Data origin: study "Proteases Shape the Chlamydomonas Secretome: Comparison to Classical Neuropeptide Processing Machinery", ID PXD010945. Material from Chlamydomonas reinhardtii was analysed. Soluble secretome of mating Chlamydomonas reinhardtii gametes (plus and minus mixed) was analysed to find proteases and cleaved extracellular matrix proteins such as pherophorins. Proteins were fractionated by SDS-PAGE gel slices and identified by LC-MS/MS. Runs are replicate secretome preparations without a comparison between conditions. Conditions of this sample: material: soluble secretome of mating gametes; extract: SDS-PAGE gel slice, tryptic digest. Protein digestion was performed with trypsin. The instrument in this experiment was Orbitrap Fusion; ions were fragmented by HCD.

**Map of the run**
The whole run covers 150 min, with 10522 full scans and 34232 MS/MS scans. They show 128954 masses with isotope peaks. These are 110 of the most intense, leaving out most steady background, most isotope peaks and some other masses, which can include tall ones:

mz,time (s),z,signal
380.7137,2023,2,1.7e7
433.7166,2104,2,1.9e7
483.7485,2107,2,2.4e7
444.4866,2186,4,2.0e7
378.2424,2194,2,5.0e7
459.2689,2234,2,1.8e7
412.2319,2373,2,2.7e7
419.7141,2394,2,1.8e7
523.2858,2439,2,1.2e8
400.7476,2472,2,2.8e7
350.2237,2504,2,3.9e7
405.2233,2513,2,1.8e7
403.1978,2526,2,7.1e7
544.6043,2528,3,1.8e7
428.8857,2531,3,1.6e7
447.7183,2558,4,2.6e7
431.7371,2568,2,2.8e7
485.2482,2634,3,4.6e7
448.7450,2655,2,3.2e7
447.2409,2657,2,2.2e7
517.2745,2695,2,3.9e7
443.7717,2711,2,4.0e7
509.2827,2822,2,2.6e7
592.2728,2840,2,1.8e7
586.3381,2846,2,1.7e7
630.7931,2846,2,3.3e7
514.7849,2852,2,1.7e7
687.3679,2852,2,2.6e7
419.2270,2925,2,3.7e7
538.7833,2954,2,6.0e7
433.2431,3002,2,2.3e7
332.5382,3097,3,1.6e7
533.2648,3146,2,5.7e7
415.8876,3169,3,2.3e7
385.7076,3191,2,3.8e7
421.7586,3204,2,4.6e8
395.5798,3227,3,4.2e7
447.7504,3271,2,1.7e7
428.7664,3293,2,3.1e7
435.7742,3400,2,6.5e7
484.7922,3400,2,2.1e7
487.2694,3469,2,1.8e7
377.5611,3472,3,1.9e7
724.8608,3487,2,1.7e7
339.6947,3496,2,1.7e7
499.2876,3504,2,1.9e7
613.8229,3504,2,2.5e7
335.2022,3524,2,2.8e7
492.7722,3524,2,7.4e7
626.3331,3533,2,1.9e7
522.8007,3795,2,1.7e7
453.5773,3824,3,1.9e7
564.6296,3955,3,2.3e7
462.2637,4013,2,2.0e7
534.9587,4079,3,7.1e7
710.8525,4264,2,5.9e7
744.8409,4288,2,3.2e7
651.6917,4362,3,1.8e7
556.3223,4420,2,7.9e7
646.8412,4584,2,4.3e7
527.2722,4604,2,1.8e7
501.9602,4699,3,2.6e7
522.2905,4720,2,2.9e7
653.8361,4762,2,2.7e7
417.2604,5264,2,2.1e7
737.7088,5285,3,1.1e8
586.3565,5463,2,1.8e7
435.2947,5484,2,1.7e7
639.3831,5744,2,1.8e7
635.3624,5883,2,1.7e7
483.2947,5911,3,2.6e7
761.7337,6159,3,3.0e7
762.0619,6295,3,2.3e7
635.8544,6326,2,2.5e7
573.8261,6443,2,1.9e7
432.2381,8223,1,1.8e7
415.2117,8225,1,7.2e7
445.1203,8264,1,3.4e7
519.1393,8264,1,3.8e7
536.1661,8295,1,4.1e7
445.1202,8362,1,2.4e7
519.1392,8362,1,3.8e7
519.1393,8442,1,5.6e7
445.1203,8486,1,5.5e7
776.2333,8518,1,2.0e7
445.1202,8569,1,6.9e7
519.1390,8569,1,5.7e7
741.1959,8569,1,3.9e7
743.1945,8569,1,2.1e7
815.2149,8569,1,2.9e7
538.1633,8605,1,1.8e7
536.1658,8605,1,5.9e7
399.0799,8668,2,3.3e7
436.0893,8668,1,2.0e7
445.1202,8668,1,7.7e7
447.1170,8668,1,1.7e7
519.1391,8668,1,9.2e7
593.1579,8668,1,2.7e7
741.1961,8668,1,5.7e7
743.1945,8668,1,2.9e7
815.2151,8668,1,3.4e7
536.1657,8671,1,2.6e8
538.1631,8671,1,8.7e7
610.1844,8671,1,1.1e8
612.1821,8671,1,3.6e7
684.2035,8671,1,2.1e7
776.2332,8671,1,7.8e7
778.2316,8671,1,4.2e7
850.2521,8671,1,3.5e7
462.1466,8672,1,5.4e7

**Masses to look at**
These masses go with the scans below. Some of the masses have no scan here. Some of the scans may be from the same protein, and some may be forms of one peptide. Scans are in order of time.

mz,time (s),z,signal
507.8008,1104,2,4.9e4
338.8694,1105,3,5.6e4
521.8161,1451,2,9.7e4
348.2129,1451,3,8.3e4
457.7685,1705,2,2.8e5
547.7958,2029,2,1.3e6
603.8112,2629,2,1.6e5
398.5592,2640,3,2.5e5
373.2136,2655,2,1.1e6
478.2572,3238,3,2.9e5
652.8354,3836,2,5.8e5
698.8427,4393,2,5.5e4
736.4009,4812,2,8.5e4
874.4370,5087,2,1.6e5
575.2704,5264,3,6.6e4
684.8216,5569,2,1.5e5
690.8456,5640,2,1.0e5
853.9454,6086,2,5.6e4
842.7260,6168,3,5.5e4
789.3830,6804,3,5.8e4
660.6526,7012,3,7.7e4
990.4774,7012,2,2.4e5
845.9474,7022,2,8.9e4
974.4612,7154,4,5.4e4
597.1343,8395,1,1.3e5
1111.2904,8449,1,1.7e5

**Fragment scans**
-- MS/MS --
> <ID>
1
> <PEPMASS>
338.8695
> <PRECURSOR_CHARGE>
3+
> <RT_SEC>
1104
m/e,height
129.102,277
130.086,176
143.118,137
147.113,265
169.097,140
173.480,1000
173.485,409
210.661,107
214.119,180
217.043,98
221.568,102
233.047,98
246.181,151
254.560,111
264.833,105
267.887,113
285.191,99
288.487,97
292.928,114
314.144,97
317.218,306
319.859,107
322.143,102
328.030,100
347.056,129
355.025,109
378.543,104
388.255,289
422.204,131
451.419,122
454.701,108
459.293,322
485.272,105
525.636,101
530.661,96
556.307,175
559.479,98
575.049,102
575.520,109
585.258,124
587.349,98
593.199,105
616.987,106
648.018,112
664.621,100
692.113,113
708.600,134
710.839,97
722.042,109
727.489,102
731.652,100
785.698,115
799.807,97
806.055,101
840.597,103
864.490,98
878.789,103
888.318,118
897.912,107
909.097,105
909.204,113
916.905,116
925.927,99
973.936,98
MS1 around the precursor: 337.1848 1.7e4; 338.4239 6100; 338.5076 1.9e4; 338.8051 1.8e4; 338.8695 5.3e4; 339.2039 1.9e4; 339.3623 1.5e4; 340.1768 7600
Putative peptide: KVAEGAAAAVK, 0.99
From: a variant or close relative of TROVE domain-containing protein (CHLRE_17g726850v5, A0A2K3CQP7)
Explained peaks: 129.102 y1-H2O; 130.086 y1-NH3; 147.113 y1; 214.119 int AAA; 246.181 y2; 317.218 y3; 388.255 y4; 459.293 y5; 485.272 b5; 556.307 b6; 587.349 y7

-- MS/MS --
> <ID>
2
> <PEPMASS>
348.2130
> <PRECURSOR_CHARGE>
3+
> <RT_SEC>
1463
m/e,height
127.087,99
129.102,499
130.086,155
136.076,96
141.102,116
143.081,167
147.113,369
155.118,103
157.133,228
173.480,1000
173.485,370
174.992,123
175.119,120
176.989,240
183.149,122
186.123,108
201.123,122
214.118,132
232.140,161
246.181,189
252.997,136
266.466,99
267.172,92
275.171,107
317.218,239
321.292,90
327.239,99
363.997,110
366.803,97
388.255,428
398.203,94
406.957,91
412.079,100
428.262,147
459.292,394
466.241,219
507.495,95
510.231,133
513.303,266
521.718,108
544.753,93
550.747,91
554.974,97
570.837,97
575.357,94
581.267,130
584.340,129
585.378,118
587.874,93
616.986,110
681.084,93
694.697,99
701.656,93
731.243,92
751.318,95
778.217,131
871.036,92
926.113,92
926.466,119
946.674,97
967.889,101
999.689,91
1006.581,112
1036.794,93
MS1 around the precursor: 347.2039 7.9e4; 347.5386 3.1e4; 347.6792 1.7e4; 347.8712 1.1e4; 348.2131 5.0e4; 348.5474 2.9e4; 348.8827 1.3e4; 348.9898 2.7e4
Putative peptide: KVVEGAAAAVK, 0.99
From: TROVE domain-containing protein (CHLRE_17g726850v5, A0A2K3CQP7)
Explained peaks: 129.102 y1-H2O; 130.086 y1-NH3; 147.113 y1; 155.118 b3-H2O^2; 214.118 int AAA; 246.181 y2; 317.218 y3; 327.239 b3; 388.255 y4; 459.292 y5; 513.303 b5; 584.340 b6

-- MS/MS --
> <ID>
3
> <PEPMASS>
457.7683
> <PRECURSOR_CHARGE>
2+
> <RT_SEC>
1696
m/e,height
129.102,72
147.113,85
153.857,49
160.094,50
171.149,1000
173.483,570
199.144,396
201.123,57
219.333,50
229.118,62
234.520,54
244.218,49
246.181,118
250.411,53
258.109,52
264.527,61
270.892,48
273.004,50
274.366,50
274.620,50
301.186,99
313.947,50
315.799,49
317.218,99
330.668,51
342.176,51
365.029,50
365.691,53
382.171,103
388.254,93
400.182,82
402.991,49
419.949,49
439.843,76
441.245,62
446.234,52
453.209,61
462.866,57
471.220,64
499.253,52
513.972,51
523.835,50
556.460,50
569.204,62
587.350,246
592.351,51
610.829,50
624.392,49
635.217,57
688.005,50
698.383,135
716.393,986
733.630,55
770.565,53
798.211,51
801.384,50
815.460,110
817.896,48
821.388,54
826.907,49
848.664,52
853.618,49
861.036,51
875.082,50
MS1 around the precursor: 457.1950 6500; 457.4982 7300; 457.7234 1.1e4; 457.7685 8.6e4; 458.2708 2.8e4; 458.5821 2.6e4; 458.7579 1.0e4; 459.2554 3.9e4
Compared with scan 2, this peptide measures about 128.10 Da lighter. The peaks in common include scan 2's y1, y2, y3 and y4. Moved by the same mass: scan 2's b3 to 199.144 (b2 here).
Putative peptide: VVEGAAAAVK, 0.99
From: TROVE domain-containing protein (CHLRE_17g726850v5, A0A2K3CQP7)
Explained peaks: 129.102 y1-H2O; 147.113 y1; 171.149 a2; 199.144 b2; 201.123 int VE-CO; 229.118 int VE; 246.181 y2; 258.109 int EGA; 317.218 y3; 388.254 y4; 587.350 y7; 698.383 y8-H2O; 716.393 y8; 815.460 y9

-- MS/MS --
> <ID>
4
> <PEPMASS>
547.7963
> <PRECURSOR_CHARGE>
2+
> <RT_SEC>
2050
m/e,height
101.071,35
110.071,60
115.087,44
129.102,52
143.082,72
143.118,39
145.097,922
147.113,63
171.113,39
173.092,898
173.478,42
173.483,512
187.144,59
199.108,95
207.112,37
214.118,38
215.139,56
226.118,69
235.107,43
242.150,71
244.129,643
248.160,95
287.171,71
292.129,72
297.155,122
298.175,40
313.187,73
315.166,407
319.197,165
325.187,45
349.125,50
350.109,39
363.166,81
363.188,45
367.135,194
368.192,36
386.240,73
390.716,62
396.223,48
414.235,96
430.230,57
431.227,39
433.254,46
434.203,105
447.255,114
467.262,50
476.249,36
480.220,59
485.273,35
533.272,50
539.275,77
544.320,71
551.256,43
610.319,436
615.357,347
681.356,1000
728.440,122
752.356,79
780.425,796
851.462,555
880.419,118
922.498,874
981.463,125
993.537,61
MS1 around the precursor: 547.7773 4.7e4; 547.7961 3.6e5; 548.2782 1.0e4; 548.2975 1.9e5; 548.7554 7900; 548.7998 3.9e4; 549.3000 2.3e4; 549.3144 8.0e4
Putative peptide: TAAAVAYQATK, 0.99
From: TROVE domain-containing protein (CHLRE_17g726850v5, A0A2K3CQP7)
Explained peaks: 101.071 Q immonium; 115.087 int AA-CO; 129.102 y1-H2O; 143.082 int AA; 143.118 int AV-CO; 145.097 a2; 147.113 y1; 171.113 int AV; 173.092 b2; 207.112 int AY-CO; 214.118 int AAA; 226.118 b3-H2O; 235.107 int AY; 242.150 int AAV; 244.129 b3; 248.160 y2; 287.171 a4; 292.129 int YQ; 297.155 b4-H2O; 313.187 int AAAV; 315.166 b4; 319.197 y3; 363.166 int AYQ; 386.240 a5; 390.716 y7^2; 396.223 b5-H2O; 414.235 b5; 430.230 y4-NH3; 434.203 int AYQA; 447.255 y4; 467.262 b6-H2O; 485.273 b6; 610.319 y5; 681.356 y6; 780.425 y7; 851.462 y8; 922.498 y9; 993.537 y10

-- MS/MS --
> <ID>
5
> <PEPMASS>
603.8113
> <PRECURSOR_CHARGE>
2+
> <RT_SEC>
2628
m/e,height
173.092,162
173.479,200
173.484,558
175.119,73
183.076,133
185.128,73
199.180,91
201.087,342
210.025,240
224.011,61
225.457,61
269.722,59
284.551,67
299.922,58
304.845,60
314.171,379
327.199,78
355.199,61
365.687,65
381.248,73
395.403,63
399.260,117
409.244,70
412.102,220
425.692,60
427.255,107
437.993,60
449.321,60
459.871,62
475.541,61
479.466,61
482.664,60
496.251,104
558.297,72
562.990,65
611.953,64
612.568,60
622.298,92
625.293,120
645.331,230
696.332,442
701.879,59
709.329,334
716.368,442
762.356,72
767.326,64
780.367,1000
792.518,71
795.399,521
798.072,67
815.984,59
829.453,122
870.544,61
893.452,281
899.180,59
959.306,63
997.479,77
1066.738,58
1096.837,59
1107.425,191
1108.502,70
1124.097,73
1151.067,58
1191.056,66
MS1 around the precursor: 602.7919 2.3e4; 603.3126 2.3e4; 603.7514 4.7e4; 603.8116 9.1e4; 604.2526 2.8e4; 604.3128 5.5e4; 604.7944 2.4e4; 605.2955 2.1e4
Putative peptide: EALIASTAM[Oxidation]QR, 0.99
From: peptidylprolyl isomerase (CHLRE_01g001750v5, A8JD56)
Explained peaks: 173.092 a2; 175.119 y1; 183.076 b2-H2O; 201.087 b2; 314.171 b3; 399.260 a4; 409.244 b4-H2O; 427.255 b4; 558.297 y5-CH4SO; 622.298 y5; 645.331 y6-CH4SO; 709.329 y6; 716.368 y7-CH4SO; 762.356 y7-H2O; 780.367 y7; 829.453 y8-CH4SO; 893.452 y8

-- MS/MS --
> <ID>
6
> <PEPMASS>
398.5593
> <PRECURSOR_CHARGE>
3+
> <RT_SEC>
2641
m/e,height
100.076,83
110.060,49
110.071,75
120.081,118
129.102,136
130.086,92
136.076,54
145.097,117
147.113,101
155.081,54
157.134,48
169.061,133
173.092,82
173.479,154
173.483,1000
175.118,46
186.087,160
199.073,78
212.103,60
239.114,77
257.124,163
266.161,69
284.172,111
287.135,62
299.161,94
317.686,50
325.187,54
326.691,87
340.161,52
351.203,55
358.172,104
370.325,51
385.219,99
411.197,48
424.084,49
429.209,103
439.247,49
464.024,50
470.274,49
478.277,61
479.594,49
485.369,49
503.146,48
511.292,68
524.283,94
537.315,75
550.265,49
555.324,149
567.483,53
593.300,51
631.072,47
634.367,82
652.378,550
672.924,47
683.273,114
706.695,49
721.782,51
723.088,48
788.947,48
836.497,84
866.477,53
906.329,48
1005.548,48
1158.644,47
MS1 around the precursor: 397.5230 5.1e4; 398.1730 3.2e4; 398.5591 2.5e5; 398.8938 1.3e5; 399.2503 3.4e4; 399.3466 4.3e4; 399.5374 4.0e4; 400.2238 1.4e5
Putative peptide: ATGQALPGLTHK, 0.99
From: peptidylprolyl isomerase (CHLRE_01g001750v5, A8JD56)
Explained peaks: 110.071 H immonium; 129.102 y1-H2O; 130.086 y1-NH3; 145.097 a2; 147.113 y1; 155.081 b2-H2O; 173.092 b2; 212.103 b3-H2O; 257.124 int GQA; 266.161 y2-H2O; 284.172 y2; 287.135 int TGQ; 317.686 y6-H2O^2; 326.691 y6^2; 340.161 b4-H2O; 358.172 b4; 385.219 y3; 411.197 b5-H2O; 429.209 b5; 511.292 y10^2; 524.283 b11^2; 537.315 y5-H2O; 555.324 y5; 634.367 y6-H2O; 652.378 y6; 836.497 y8

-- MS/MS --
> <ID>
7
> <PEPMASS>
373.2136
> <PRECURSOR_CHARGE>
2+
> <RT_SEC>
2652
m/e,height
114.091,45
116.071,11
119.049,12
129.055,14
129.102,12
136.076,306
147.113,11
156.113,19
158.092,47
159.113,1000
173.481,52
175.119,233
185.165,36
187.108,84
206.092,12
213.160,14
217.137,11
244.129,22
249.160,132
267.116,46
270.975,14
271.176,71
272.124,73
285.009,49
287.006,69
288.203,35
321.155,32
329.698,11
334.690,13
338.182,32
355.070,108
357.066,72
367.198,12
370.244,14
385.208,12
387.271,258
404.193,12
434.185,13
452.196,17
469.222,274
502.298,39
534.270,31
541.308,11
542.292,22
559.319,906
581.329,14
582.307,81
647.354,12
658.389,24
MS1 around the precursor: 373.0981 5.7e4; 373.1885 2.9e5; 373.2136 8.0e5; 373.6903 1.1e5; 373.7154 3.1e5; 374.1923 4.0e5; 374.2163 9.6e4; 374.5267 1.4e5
Putative peptide: SVALNGGK, 0.65; or VSDGVLR, 0.10
More than one sequence is compatible with the scan.
From: Uncharacterized protein (CHLRE_03g157100v5, A0A2K3DW44), if the peptide is right
Explained peaks for the leading candidate: 129.102 y1-H2O; 147.113 y1; 159.113 a2; 187.108 b2; 244.129 y3-NH3; 329.698 y7^2; 542.292 b6; 559.319 y6; 658.389 y7

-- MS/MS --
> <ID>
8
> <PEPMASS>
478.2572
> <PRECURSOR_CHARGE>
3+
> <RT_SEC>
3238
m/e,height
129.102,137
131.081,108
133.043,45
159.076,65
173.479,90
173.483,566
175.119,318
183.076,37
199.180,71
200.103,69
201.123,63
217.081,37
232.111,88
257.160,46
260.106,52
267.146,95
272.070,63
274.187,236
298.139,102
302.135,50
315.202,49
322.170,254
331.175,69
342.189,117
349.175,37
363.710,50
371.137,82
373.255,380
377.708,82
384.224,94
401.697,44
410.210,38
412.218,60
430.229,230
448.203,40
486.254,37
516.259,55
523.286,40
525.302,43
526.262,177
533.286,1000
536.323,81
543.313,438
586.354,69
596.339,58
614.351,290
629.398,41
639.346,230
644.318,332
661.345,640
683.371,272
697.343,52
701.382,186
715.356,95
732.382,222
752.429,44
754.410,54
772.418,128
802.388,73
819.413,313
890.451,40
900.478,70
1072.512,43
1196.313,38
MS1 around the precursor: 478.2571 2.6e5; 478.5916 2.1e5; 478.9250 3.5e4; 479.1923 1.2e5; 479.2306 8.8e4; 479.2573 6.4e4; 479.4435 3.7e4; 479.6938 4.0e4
Putative peptide: KSVDLASAQC[Carbamidomethyl]VVR, 0.99
From: TROVE domain-containing protein (CHLRE_17g726850v5, A0A2K3CQP7)
Explained peaks: 131.081 int AS-CO; 133.043 C(cam) immonium; 159.076 int AS; 175.119 y1; 200.103 int AQ; 232.111 int C[Carbamidomethyl]V-CO; 257.160 y2-NH3; 260.106 int C[Carbamidomethyl]V; 267.146 y4^2; 274.187 y2; 302.135 int SVD; 315.202 b3; 331.175 y5^2; 342.189 b7-H2O^2; 373.255 y3; 377.708 b8-H2O^2; 401.697 y7-NH3^2; 410.210 y7^2; 412.218 b4-H2O; 430.229 b4; 516.259 y4-NH3; 525.302 b5-H2O; 533.286 y4; 543.313 b5; 586.354 a6; 596.339 b6-H2O; 614.351 b6; 644.318 y5-NH3; 661.345 y5; 683.371 b7-H2O; 701.382 b7; 715.356 y6-NH3; 732.382 y6; 754.410 b8-H2O; 772.418 b8; 802.388 y7-NH3; 819.413 y7; 890.451 y8; 900.478 b9

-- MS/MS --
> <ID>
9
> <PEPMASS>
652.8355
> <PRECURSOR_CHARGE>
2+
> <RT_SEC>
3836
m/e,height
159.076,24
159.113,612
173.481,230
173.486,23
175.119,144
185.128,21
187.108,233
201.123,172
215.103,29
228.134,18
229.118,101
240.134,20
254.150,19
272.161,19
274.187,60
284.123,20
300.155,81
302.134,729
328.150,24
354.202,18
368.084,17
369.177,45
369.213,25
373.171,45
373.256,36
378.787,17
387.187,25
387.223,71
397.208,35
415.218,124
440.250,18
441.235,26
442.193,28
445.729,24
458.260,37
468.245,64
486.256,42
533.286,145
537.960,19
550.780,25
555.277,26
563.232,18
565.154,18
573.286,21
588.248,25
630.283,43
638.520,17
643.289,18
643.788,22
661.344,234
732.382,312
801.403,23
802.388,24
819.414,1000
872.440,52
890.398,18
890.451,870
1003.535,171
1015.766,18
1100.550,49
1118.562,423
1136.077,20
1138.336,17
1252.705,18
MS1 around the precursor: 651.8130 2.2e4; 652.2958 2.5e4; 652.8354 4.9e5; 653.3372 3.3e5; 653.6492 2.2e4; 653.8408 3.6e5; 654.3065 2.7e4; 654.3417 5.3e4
Relative to scan 8, the neutral mass is about 128.09 Da lighter. The peaks in common include that scan's y1, y2, y3, y4, y5, y6, y7 and y8. Moved by the same mass: scan 8's b3 to 187.108 (b2 here), b4 to 302.134 (b3 here), b5 to 415.218 (b4 here), b6 to 486.256 (b5 here), b7 to 573.286 (b6 here).
Putative peptide: SVDLASAQC[Carbamidomethyl]VVR, 0.99
From: TROVE domain-containing protein (CHLRE_17g726850v5, A0A2K3CQP7)
Explained peaks: 159.076 int AS; 159.113 a2; 175.119 y1; 185.128 int LA; 187.108 b2; 201.123 int DL-CO; 215.103 int VD; 229.118 int DL; 254.150 int LAS-H2O; 272.161 int LAS; 274.187 y2; 284.123 b3-H2O; 300.155 int DLA; 302.134 b3; 373.256 y3; 387.187 int DLAS; 387.223 a4; 397.208 b4-H2O; 415.218 b4; 445.729 y8^2; 458.260 a5; 468.245 b5-H2O; 486.256 b5; 533.286 y4; 550.780 y10-H2O^2; 555.277 b6-H2O; 573.286 b6; 661.344 y5; 732.382 y6; 801.403 y7-H2O; 802.388 y7-NH3; 819.414 y7; 872.440 y8-H2O; 890.451 y8; 1003.535 y9; 1100.550 y10-H2O; 1118.562 y10

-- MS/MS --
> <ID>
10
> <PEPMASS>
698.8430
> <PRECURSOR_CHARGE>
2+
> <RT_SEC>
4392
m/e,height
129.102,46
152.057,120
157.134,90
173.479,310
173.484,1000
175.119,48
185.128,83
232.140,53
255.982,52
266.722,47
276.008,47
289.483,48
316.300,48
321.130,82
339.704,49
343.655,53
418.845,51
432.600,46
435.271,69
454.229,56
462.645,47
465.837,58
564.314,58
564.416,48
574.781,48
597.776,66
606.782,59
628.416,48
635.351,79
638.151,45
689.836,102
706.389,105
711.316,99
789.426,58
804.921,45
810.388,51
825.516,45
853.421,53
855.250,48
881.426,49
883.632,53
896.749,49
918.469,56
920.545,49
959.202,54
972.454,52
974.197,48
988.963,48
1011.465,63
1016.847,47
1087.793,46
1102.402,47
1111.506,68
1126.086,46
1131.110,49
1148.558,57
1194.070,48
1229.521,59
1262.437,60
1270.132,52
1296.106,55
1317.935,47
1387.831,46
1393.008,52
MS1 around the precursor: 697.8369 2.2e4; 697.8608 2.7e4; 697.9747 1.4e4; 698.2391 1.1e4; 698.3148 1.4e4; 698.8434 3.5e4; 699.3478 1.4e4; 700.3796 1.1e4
Putative peptide: LATEEM[Oxidation]AAEFIR, 0.99
From: peptidylprolyl isomerase (CHLRE_01g001750v5, A8JD56)
Explained peaks: 157.134 a2; 175.119 y1; 185.128 b2; 435.271 y3; 564.314 y4; 574.781 y10-CH4SO^2; 597.776 y10-H2O^2; 606.782 y10^2; 635.351 y5; 689.836 precursor-H2O^2; 706.389 y6; 789.426 y7-CH4SO; 853.421 y7; 918.469 y8-CH4SO; 1111.506 y9; 1148.558 y10-CH4SO

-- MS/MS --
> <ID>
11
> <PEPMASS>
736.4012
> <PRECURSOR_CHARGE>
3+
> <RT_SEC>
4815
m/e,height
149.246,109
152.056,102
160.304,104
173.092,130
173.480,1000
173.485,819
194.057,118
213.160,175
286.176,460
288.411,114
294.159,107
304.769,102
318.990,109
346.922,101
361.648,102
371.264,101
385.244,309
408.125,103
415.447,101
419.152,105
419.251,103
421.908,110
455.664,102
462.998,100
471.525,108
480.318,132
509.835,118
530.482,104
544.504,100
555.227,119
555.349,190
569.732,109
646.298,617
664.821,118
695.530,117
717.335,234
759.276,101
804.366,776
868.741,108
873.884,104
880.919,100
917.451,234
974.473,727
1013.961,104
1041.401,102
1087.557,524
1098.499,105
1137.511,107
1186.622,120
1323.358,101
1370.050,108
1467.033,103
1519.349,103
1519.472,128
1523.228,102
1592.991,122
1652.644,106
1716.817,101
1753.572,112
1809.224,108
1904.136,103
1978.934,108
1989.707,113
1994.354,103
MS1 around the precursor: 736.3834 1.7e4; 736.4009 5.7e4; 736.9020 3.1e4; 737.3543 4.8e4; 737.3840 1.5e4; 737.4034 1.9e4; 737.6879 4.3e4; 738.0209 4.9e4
Putative peptide: NLGRM[Oxidation]SELGLLVQPSYQKR selected as M+2, 0.35
From: TROVE domain-containing protein (CHLRE_17g726850v5, A0A2K3CQP7), if the peptide is right
Explained peaks: 804.366 b7; 917.451 b8; 974.473 b9; 1087.557 b10

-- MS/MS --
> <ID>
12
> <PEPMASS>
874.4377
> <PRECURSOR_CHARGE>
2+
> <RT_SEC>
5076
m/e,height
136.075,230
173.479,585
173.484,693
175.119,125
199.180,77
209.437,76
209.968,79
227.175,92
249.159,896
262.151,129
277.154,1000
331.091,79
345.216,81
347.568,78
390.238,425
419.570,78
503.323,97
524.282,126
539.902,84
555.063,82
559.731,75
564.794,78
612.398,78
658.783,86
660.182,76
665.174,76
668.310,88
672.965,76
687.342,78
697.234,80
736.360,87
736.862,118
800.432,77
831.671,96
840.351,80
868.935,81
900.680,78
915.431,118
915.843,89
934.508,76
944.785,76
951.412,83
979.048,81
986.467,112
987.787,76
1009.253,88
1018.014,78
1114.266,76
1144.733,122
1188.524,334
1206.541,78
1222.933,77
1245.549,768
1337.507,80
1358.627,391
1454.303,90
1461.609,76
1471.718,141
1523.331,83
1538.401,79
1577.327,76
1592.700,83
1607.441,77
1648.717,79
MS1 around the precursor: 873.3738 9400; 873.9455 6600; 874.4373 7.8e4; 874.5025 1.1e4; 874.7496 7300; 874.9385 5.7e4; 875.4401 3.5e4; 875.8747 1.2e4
Putative peptide: YIILGSDANNYYVSR, 0.99
From: a variant or close relative of TROVE domain-containing protein (CHLRE_17g726850v5, A0A2K3CQP7)
Explained peaks: 136.075 Y immonium; 175.119 y1; 199.180 int II-CO; 227.175 int II; 249.159 a2; 262.151 y2; 277.154 b2; 390.238 b3; 503.323 b4; 524.282 y4; 687.342 y5; 736.360 y13^2; 736.862 y13^2 13C; 915.431 y7; 986.467 y8; 1188.524 y10; 1245.549 y11; 1358.627 y12; 1471.718 y13

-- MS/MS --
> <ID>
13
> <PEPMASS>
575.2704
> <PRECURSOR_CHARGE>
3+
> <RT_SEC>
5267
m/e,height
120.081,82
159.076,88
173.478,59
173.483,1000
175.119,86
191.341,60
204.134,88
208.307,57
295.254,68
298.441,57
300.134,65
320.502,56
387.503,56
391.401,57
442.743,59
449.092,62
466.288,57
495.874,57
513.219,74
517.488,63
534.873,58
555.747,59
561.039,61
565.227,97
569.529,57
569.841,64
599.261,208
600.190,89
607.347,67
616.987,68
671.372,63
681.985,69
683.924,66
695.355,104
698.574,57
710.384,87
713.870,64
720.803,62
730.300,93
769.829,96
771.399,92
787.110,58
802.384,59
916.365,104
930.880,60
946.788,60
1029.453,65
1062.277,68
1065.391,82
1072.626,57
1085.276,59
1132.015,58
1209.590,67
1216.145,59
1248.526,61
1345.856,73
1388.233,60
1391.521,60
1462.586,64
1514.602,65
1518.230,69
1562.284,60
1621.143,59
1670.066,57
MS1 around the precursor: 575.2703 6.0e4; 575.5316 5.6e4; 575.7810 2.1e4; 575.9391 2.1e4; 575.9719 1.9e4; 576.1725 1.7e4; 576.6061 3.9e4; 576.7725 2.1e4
Putative peptide: VHPM[Oxidation]TLLDAMC[Carbamidomethyl]TYR, 0.90
From: TROVE domain-containing protein (CHLRE_17g726850v5, A0A2K3CQP7)
Explained peaks: 175.119 y1; 300.134 y4^2; 599.261 y4; 695.355 b6; 730.300 y5; 916.365 y7; 1029.453 y8

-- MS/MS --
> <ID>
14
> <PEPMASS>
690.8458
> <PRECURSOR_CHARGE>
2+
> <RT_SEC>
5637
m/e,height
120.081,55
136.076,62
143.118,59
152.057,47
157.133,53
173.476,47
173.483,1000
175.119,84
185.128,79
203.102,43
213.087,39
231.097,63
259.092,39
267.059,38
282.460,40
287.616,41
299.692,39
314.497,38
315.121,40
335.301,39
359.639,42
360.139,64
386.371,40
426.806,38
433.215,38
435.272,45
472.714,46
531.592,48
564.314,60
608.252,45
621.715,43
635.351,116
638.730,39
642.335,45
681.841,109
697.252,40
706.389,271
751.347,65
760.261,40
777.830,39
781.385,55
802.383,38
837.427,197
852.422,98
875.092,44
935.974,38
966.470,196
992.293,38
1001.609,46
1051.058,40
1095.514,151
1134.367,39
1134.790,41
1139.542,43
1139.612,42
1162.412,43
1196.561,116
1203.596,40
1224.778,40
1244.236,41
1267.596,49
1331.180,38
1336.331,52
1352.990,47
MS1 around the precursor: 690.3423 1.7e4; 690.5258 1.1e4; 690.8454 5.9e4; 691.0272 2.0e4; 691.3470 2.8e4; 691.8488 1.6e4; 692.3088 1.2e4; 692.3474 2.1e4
Against scan 10, the neutral mass is about 15.99 Da lighter. Shared peaks include that scan's b2, y1, y3, y4, y5 and y6. Shifted by that mass: that scan's y7 to 837.427, y9 to 1095.514.
Putative peptide: LATEEMAAEFIR, 0.99
From: peptidylprolyl isomerase (CHLRE_01g001750v5, A8JD56)
Explained peaks: 120.081 F immonium; 157.133 a2; 175.119 y1; 185.128 b2; 360.139 int TEE; 435.272 y3; 564.314 y4; 635.351 y5; 681.841 precursor-H2O^2; 706.389 y6; 837.427 y7; 966.470 y8; 1095.514 y9; 1196.561 y10; 1267.596 y11

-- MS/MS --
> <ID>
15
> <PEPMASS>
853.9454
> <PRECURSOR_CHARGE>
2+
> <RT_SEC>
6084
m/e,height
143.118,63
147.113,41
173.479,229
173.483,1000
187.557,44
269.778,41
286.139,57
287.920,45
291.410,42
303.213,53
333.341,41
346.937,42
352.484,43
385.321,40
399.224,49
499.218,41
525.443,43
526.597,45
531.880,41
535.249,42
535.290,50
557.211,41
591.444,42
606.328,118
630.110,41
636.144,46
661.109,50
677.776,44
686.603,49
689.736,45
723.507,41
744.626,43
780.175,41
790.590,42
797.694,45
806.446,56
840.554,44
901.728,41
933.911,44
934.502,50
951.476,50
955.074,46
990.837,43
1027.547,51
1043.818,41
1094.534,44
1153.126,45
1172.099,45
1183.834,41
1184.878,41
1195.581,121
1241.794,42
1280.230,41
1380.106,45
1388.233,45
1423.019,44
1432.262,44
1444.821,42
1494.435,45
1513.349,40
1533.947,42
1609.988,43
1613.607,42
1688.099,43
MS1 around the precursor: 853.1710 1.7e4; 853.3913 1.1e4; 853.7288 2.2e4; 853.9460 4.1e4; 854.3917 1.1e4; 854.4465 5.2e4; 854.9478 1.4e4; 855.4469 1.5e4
Putative peptide: GLLDLTC[Carbamidomethyl]QTVAQM[Oxidation]IK, 0.90
From: SKP1-like protein (CHLRE_12g501200v5, A8IJ79)
Explained peaks: 143.118 a2; 147.113 y1; 399.224 b4; 535.290 y4; 606.328 y5; 806.446 y7; 934.502 y8; 1094.534 y9; 1195.581 y10

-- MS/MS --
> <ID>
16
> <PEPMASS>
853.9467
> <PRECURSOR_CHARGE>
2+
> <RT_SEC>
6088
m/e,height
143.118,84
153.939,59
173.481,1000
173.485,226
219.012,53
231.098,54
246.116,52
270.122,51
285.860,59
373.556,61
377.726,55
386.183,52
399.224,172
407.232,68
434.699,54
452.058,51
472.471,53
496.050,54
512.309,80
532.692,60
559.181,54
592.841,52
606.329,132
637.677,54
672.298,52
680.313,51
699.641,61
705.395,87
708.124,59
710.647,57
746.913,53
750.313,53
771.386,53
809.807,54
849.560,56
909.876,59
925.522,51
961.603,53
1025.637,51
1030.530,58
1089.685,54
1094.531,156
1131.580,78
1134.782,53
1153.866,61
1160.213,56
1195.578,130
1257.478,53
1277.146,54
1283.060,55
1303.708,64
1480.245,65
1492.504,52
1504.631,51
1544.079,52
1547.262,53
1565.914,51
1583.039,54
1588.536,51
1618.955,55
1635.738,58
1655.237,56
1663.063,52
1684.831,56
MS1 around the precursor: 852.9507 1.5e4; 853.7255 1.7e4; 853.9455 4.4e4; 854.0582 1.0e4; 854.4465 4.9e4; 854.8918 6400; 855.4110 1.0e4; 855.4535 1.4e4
Same precursor as scan 15 and at about the same time. The peaks in common include that scan's b4, y5, y9 and y10.
Putative peptide: GLLDLTC[Carbamidomethyl]QTVAQM[Oxidation]IK, 0.90
From: SKP1-like protein (CHLRE_12g501200v5, A8IJ79)
Explained peaks: 143.118 a2; 399.224 b4; 407.232 y3; 512.309 b5; 606.329 y5; 705.395 y6; 1030.530 y9-CH4SO; 1094.531 y9; 1131.580 y10-CH4SO; 1195.578 y10

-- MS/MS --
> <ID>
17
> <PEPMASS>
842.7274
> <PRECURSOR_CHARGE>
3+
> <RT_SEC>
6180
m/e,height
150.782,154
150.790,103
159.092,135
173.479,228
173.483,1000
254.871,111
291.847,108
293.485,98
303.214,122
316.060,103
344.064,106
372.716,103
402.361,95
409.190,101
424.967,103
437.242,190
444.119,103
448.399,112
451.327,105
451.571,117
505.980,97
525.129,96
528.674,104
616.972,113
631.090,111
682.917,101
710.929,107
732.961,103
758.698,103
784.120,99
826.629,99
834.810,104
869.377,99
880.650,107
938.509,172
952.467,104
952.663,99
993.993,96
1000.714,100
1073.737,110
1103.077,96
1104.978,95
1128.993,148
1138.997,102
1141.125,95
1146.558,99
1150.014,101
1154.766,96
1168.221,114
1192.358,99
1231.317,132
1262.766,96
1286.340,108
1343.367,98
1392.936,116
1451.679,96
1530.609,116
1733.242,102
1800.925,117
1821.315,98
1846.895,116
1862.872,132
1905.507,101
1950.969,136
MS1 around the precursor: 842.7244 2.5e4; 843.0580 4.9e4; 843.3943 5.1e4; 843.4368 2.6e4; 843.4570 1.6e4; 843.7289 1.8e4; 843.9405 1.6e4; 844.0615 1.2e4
Putative peptide: not identified

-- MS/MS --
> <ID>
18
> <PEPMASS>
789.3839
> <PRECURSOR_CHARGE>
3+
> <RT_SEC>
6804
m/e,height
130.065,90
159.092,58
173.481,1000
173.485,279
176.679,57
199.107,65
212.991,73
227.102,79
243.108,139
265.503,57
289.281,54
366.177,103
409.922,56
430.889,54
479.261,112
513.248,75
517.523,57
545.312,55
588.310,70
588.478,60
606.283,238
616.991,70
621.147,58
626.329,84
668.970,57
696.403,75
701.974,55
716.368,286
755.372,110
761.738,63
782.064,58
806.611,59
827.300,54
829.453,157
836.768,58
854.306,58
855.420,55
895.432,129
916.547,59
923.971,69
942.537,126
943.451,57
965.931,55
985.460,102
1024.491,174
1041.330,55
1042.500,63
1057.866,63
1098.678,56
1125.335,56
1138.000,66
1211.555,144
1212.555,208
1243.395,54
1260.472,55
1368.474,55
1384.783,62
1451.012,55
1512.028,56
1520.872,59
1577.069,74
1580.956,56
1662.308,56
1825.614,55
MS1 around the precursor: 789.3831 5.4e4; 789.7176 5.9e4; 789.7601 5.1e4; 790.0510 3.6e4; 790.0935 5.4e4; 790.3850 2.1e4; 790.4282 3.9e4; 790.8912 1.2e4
Putative peptide: VHEIFEWTLPEFNDEYVAK, 0.90
From: peptidylprolyl isomerase (CHLRE_01g001750v5, A8JD56)
Explained peaks: 159.092 W immonium; 366.177 b3; 479.261 b4; 606.283 y10^2; 626.329 b5; 755.372 b6; 985.460 y8; 1024.491 b8-H2O; 1042.500 b8; 1211.555 y10; 1212.555 y10 13C
Likely also present: NQILNLTTDNANILLQIDNAR (3+, m/z 789.76): 243.108 b2; 588.310 y5; 696.403 b6; 716.368 y6; 829.453 y7; 942.537 y8

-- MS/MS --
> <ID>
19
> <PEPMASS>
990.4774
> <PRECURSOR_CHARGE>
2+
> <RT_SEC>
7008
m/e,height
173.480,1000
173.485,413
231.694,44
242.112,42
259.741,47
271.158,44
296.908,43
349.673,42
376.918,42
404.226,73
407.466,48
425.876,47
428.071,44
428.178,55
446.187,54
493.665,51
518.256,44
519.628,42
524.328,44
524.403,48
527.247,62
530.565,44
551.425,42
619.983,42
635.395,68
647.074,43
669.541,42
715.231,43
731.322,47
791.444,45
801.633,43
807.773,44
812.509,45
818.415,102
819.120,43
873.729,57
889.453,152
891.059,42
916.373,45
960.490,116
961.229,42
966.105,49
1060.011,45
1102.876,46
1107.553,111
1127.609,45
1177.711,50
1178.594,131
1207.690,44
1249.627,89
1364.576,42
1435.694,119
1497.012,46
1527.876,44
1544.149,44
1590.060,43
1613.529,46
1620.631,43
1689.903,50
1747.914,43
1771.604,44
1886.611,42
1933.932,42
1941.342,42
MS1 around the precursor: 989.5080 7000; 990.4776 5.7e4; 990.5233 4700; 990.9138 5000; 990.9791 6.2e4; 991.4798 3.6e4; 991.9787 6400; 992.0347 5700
Putative peptide: TESGAVDAAAFAAWLDAASR, 0.90
From: TROVE domain-containing protein (CHLRE_17g726850v5, A0A2K3CQP7)
Explained peaks: 404.226 y4; 428.178 b5-H2O; 446.187 b5; 527.247 b6-H2O; 731.322 b8; 818.415 y7; 889.453 y8; 960.490 y9; 1107.553 y10; 1178.594 y11; 1249.627 y12; 1435.694 y14

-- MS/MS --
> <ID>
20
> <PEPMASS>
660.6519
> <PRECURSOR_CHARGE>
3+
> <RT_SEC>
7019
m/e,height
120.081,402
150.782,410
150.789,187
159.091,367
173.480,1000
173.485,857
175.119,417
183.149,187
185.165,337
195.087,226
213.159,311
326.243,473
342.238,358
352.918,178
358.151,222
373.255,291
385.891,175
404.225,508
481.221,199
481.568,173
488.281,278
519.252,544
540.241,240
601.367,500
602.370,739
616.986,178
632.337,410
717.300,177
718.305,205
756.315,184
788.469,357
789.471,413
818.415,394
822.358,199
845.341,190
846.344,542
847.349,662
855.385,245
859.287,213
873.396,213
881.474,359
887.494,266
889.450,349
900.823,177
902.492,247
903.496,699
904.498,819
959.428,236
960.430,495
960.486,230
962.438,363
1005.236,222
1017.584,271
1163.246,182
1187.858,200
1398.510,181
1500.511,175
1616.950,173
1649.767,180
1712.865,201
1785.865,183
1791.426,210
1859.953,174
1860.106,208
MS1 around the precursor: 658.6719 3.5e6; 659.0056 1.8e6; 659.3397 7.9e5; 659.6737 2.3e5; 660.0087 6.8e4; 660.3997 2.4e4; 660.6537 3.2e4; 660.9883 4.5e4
Same neutral mass as scan 19, at another charge and at about the same time. Recurring here: scan 19's y4, y7, y8 and y9.
Putative peptide: TESGAVDAAAFAAWLDAASR, 0.90
From: TROVE domain-containing protein (CHLRE_17g726850v5, A0A2K3CQP7)
Explained peaks: 120.081 F immonium; 159.091 W immonium; 175.119 y1; 404.225 y4; 519.252 y5; 632.337 y6; 818.415 y7; 855.385 b10-H2O; 873.396 b10; 889.450 y8; 960.486 y9

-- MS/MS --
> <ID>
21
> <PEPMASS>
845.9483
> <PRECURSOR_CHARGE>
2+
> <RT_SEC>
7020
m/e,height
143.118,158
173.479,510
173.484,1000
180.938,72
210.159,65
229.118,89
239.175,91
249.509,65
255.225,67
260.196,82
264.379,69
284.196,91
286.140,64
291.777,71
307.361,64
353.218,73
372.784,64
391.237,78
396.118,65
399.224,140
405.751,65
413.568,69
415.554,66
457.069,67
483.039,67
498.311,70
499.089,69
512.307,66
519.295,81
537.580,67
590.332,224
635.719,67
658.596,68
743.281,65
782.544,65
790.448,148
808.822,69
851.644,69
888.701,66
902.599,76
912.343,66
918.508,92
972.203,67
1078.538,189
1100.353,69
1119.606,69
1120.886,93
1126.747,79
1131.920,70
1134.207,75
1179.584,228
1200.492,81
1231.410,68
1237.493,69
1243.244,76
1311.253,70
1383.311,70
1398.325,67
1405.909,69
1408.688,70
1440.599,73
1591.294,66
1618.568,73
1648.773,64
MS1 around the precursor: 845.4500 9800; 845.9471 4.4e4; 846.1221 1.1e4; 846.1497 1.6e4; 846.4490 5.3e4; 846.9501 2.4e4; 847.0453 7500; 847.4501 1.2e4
Against scan 15, this peptide measures about 15.99 Da lighter. Recurring here: that scan's b4. Moved by the same mass: that scan's y4 to 519.295, y5 to 590.332, y7 to 790.448, y8 to 918.508, y9 to 1078.538.
Putative peptide: GLLDLTC[Carbamidomethyl]QTVAQMIK, 0.99
From: SKP1-like protein (CHLRE_12g501200v5, A8IJ79)
Explained peaks: 143.118 a2; 260.196 y2; 284.196 b3; 391.237 y3; 399.224 b4; 512.307 b5; 519.295 y4; 590.332 y5; 790.448 y7; 918.508 y8; 1078.538 y9; 1179.584 y10

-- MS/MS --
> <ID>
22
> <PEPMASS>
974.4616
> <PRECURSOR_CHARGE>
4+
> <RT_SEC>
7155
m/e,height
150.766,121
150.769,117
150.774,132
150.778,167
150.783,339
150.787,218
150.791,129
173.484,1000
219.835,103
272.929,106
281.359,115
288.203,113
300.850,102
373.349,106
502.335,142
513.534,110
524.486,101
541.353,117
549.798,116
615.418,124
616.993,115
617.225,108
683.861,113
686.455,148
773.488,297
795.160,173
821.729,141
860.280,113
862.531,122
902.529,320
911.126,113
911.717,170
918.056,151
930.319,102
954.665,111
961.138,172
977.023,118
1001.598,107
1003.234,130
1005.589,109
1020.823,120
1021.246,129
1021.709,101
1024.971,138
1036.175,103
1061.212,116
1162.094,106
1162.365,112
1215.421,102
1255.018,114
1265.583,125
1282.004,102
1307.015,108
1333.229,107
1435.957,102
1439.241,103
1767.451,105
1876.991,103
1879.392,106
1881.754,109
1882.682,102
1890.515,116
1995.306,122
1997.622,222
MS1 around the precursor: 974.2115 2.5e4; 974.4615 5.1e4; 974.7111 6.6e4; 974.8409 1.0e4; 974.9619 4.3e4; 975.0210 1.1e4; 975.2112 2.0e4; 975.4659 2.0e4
Putative peptide: EGAESDEEQEEEADPQVVAQHEAATAAAVESALTLIR selected as M+1, 0.60
From: TROVE domain-containing protein (CHLRE_17g726850v5, A0A2K3CQP7), if the peptide is right
Explained peaks: 288.203 y2; 502.335 y4; 615.418 y5; 686.455 y6; 773.488 y7; 902.529 y8; 1001.598 y9; 1215.421 b11-H2O

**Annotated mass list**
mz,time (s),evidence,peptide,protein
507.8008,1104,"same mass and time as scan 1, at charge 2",KVAEGAAAAVK,a variant or close relative of TROVE domain-containing protein (A0A2K3CQP7)
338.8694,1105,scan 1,KVAEGAAAAVK,a variant or close relative of TROVE domain-containing protein (A0A2K3CQP7)
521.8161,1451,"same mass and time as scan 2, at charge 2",KVVEGAAAAVK,TROVE domain-containing protein (A0A2K3CQP7)
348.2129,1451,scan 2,KVVEGAAAAVK,TROVE domain-containing protein (A0A2K3CQP7)
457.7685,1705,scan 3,VVEGAAAAVK,TROVE domain-containing protein (A0A2K3CQP7)
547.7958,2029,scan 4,TAAAVAYQATK,TROVE domain-containing protein (A0A2K3CQP7)
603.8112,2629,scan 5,EALIASTAM[Oxidation]QR,peptidylprolyl isomerase (A8JD56)
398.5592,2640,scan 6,ATGQALPGLTHK,peptidylprolyl isomerase (A8JD56)
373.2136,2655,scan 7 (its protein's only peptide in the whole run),SVALNGGK (uncertain),"Uncharacterized protein (A0A2K3DW44), if the peptide is right (rests on one peptide)"
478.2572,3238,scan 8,KSVDLASAQC[Carbamidomethyl]VVR,TROVE domain-containing protein (A0A2K3CQP7)
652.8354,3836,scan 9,SVDLASAQC[Carbamidomethyl]VVR,TROVE domain-containing protein (A0A2K3CQP7)
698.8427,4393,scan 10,LATEEM[Oxidation]AAEFIR,peptidylprolyl isomerase (A8JD56)
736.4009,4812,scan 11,NLGRM[Oxidation]SELGLLVQPSYQKR selected as M+2 (only a guess),"TROVE domain-containing protein (A0A2K3CQP7), if the peptide is right"
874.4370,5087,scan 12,YIILGSDANNYYVSR,a variant or close relative of TROVE domain-containing protein (A0A2K3CQP7)
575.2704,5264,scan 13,VHPM[Oxidation]TLLDAMC[Carbamidomethyl]TYR,TROVE domain-containing protein (A0A2K3CQP7)
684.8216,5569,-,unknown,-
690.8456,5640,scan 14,LATEEMAAEFIR,peptidylprolyl isomerase (A8JD56)
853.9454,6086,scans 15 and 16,GLLDLTC[Carbamidomethyl]QTVAQM[Oxidation]IK,SKP1-like protein (A8IJ79)
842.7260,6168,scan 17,unknown,-
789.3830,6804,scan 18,VHEIFEWTLPEFNDEYVAK,peptidylprolyl isomerase (A8JD56)
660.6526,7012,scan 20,TESGAVDAAAFAAWLDAASR,TROVE domain-containing protein (A0A2K3CQP7)
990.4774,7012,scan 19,TESGAVDAAAFAAWLDAASR,TROVE domain-containing protein (A0A2K3CQP7)
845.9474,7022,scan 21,GLLDLTC[Carbamidomethyl]QTVAQMIK,SKP1-like protein (A8IJ79)
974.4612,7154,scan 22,EGAESDEEQEEEADPQVVAQHEAATAAAVESALTLIR selected as M+1 (uncertain),"TROVE domain-containing protein (A0A2K3CQP7), if the peptide is right"
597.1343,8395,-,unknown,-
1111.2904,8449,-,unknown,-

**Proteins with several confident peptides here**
- Scans 1, 2, 3, 4, 8, 9, 12, 13, 19 and 20: 9 peptides of TROVE domain-containing protein (CHLRE_17g726850v5, A0A2K3CQP7) or of its close relatives. Scans 11 and 22 may belong here too.
- Scans 5, 6, 10, 14 and 18: 4 peptides of peptidylprolyl isomerase (CHLRE_01g001750v5, A8JD56). These scans cover residues 273-284, 336-354, 368-378 and 437-448 of its 548 residues.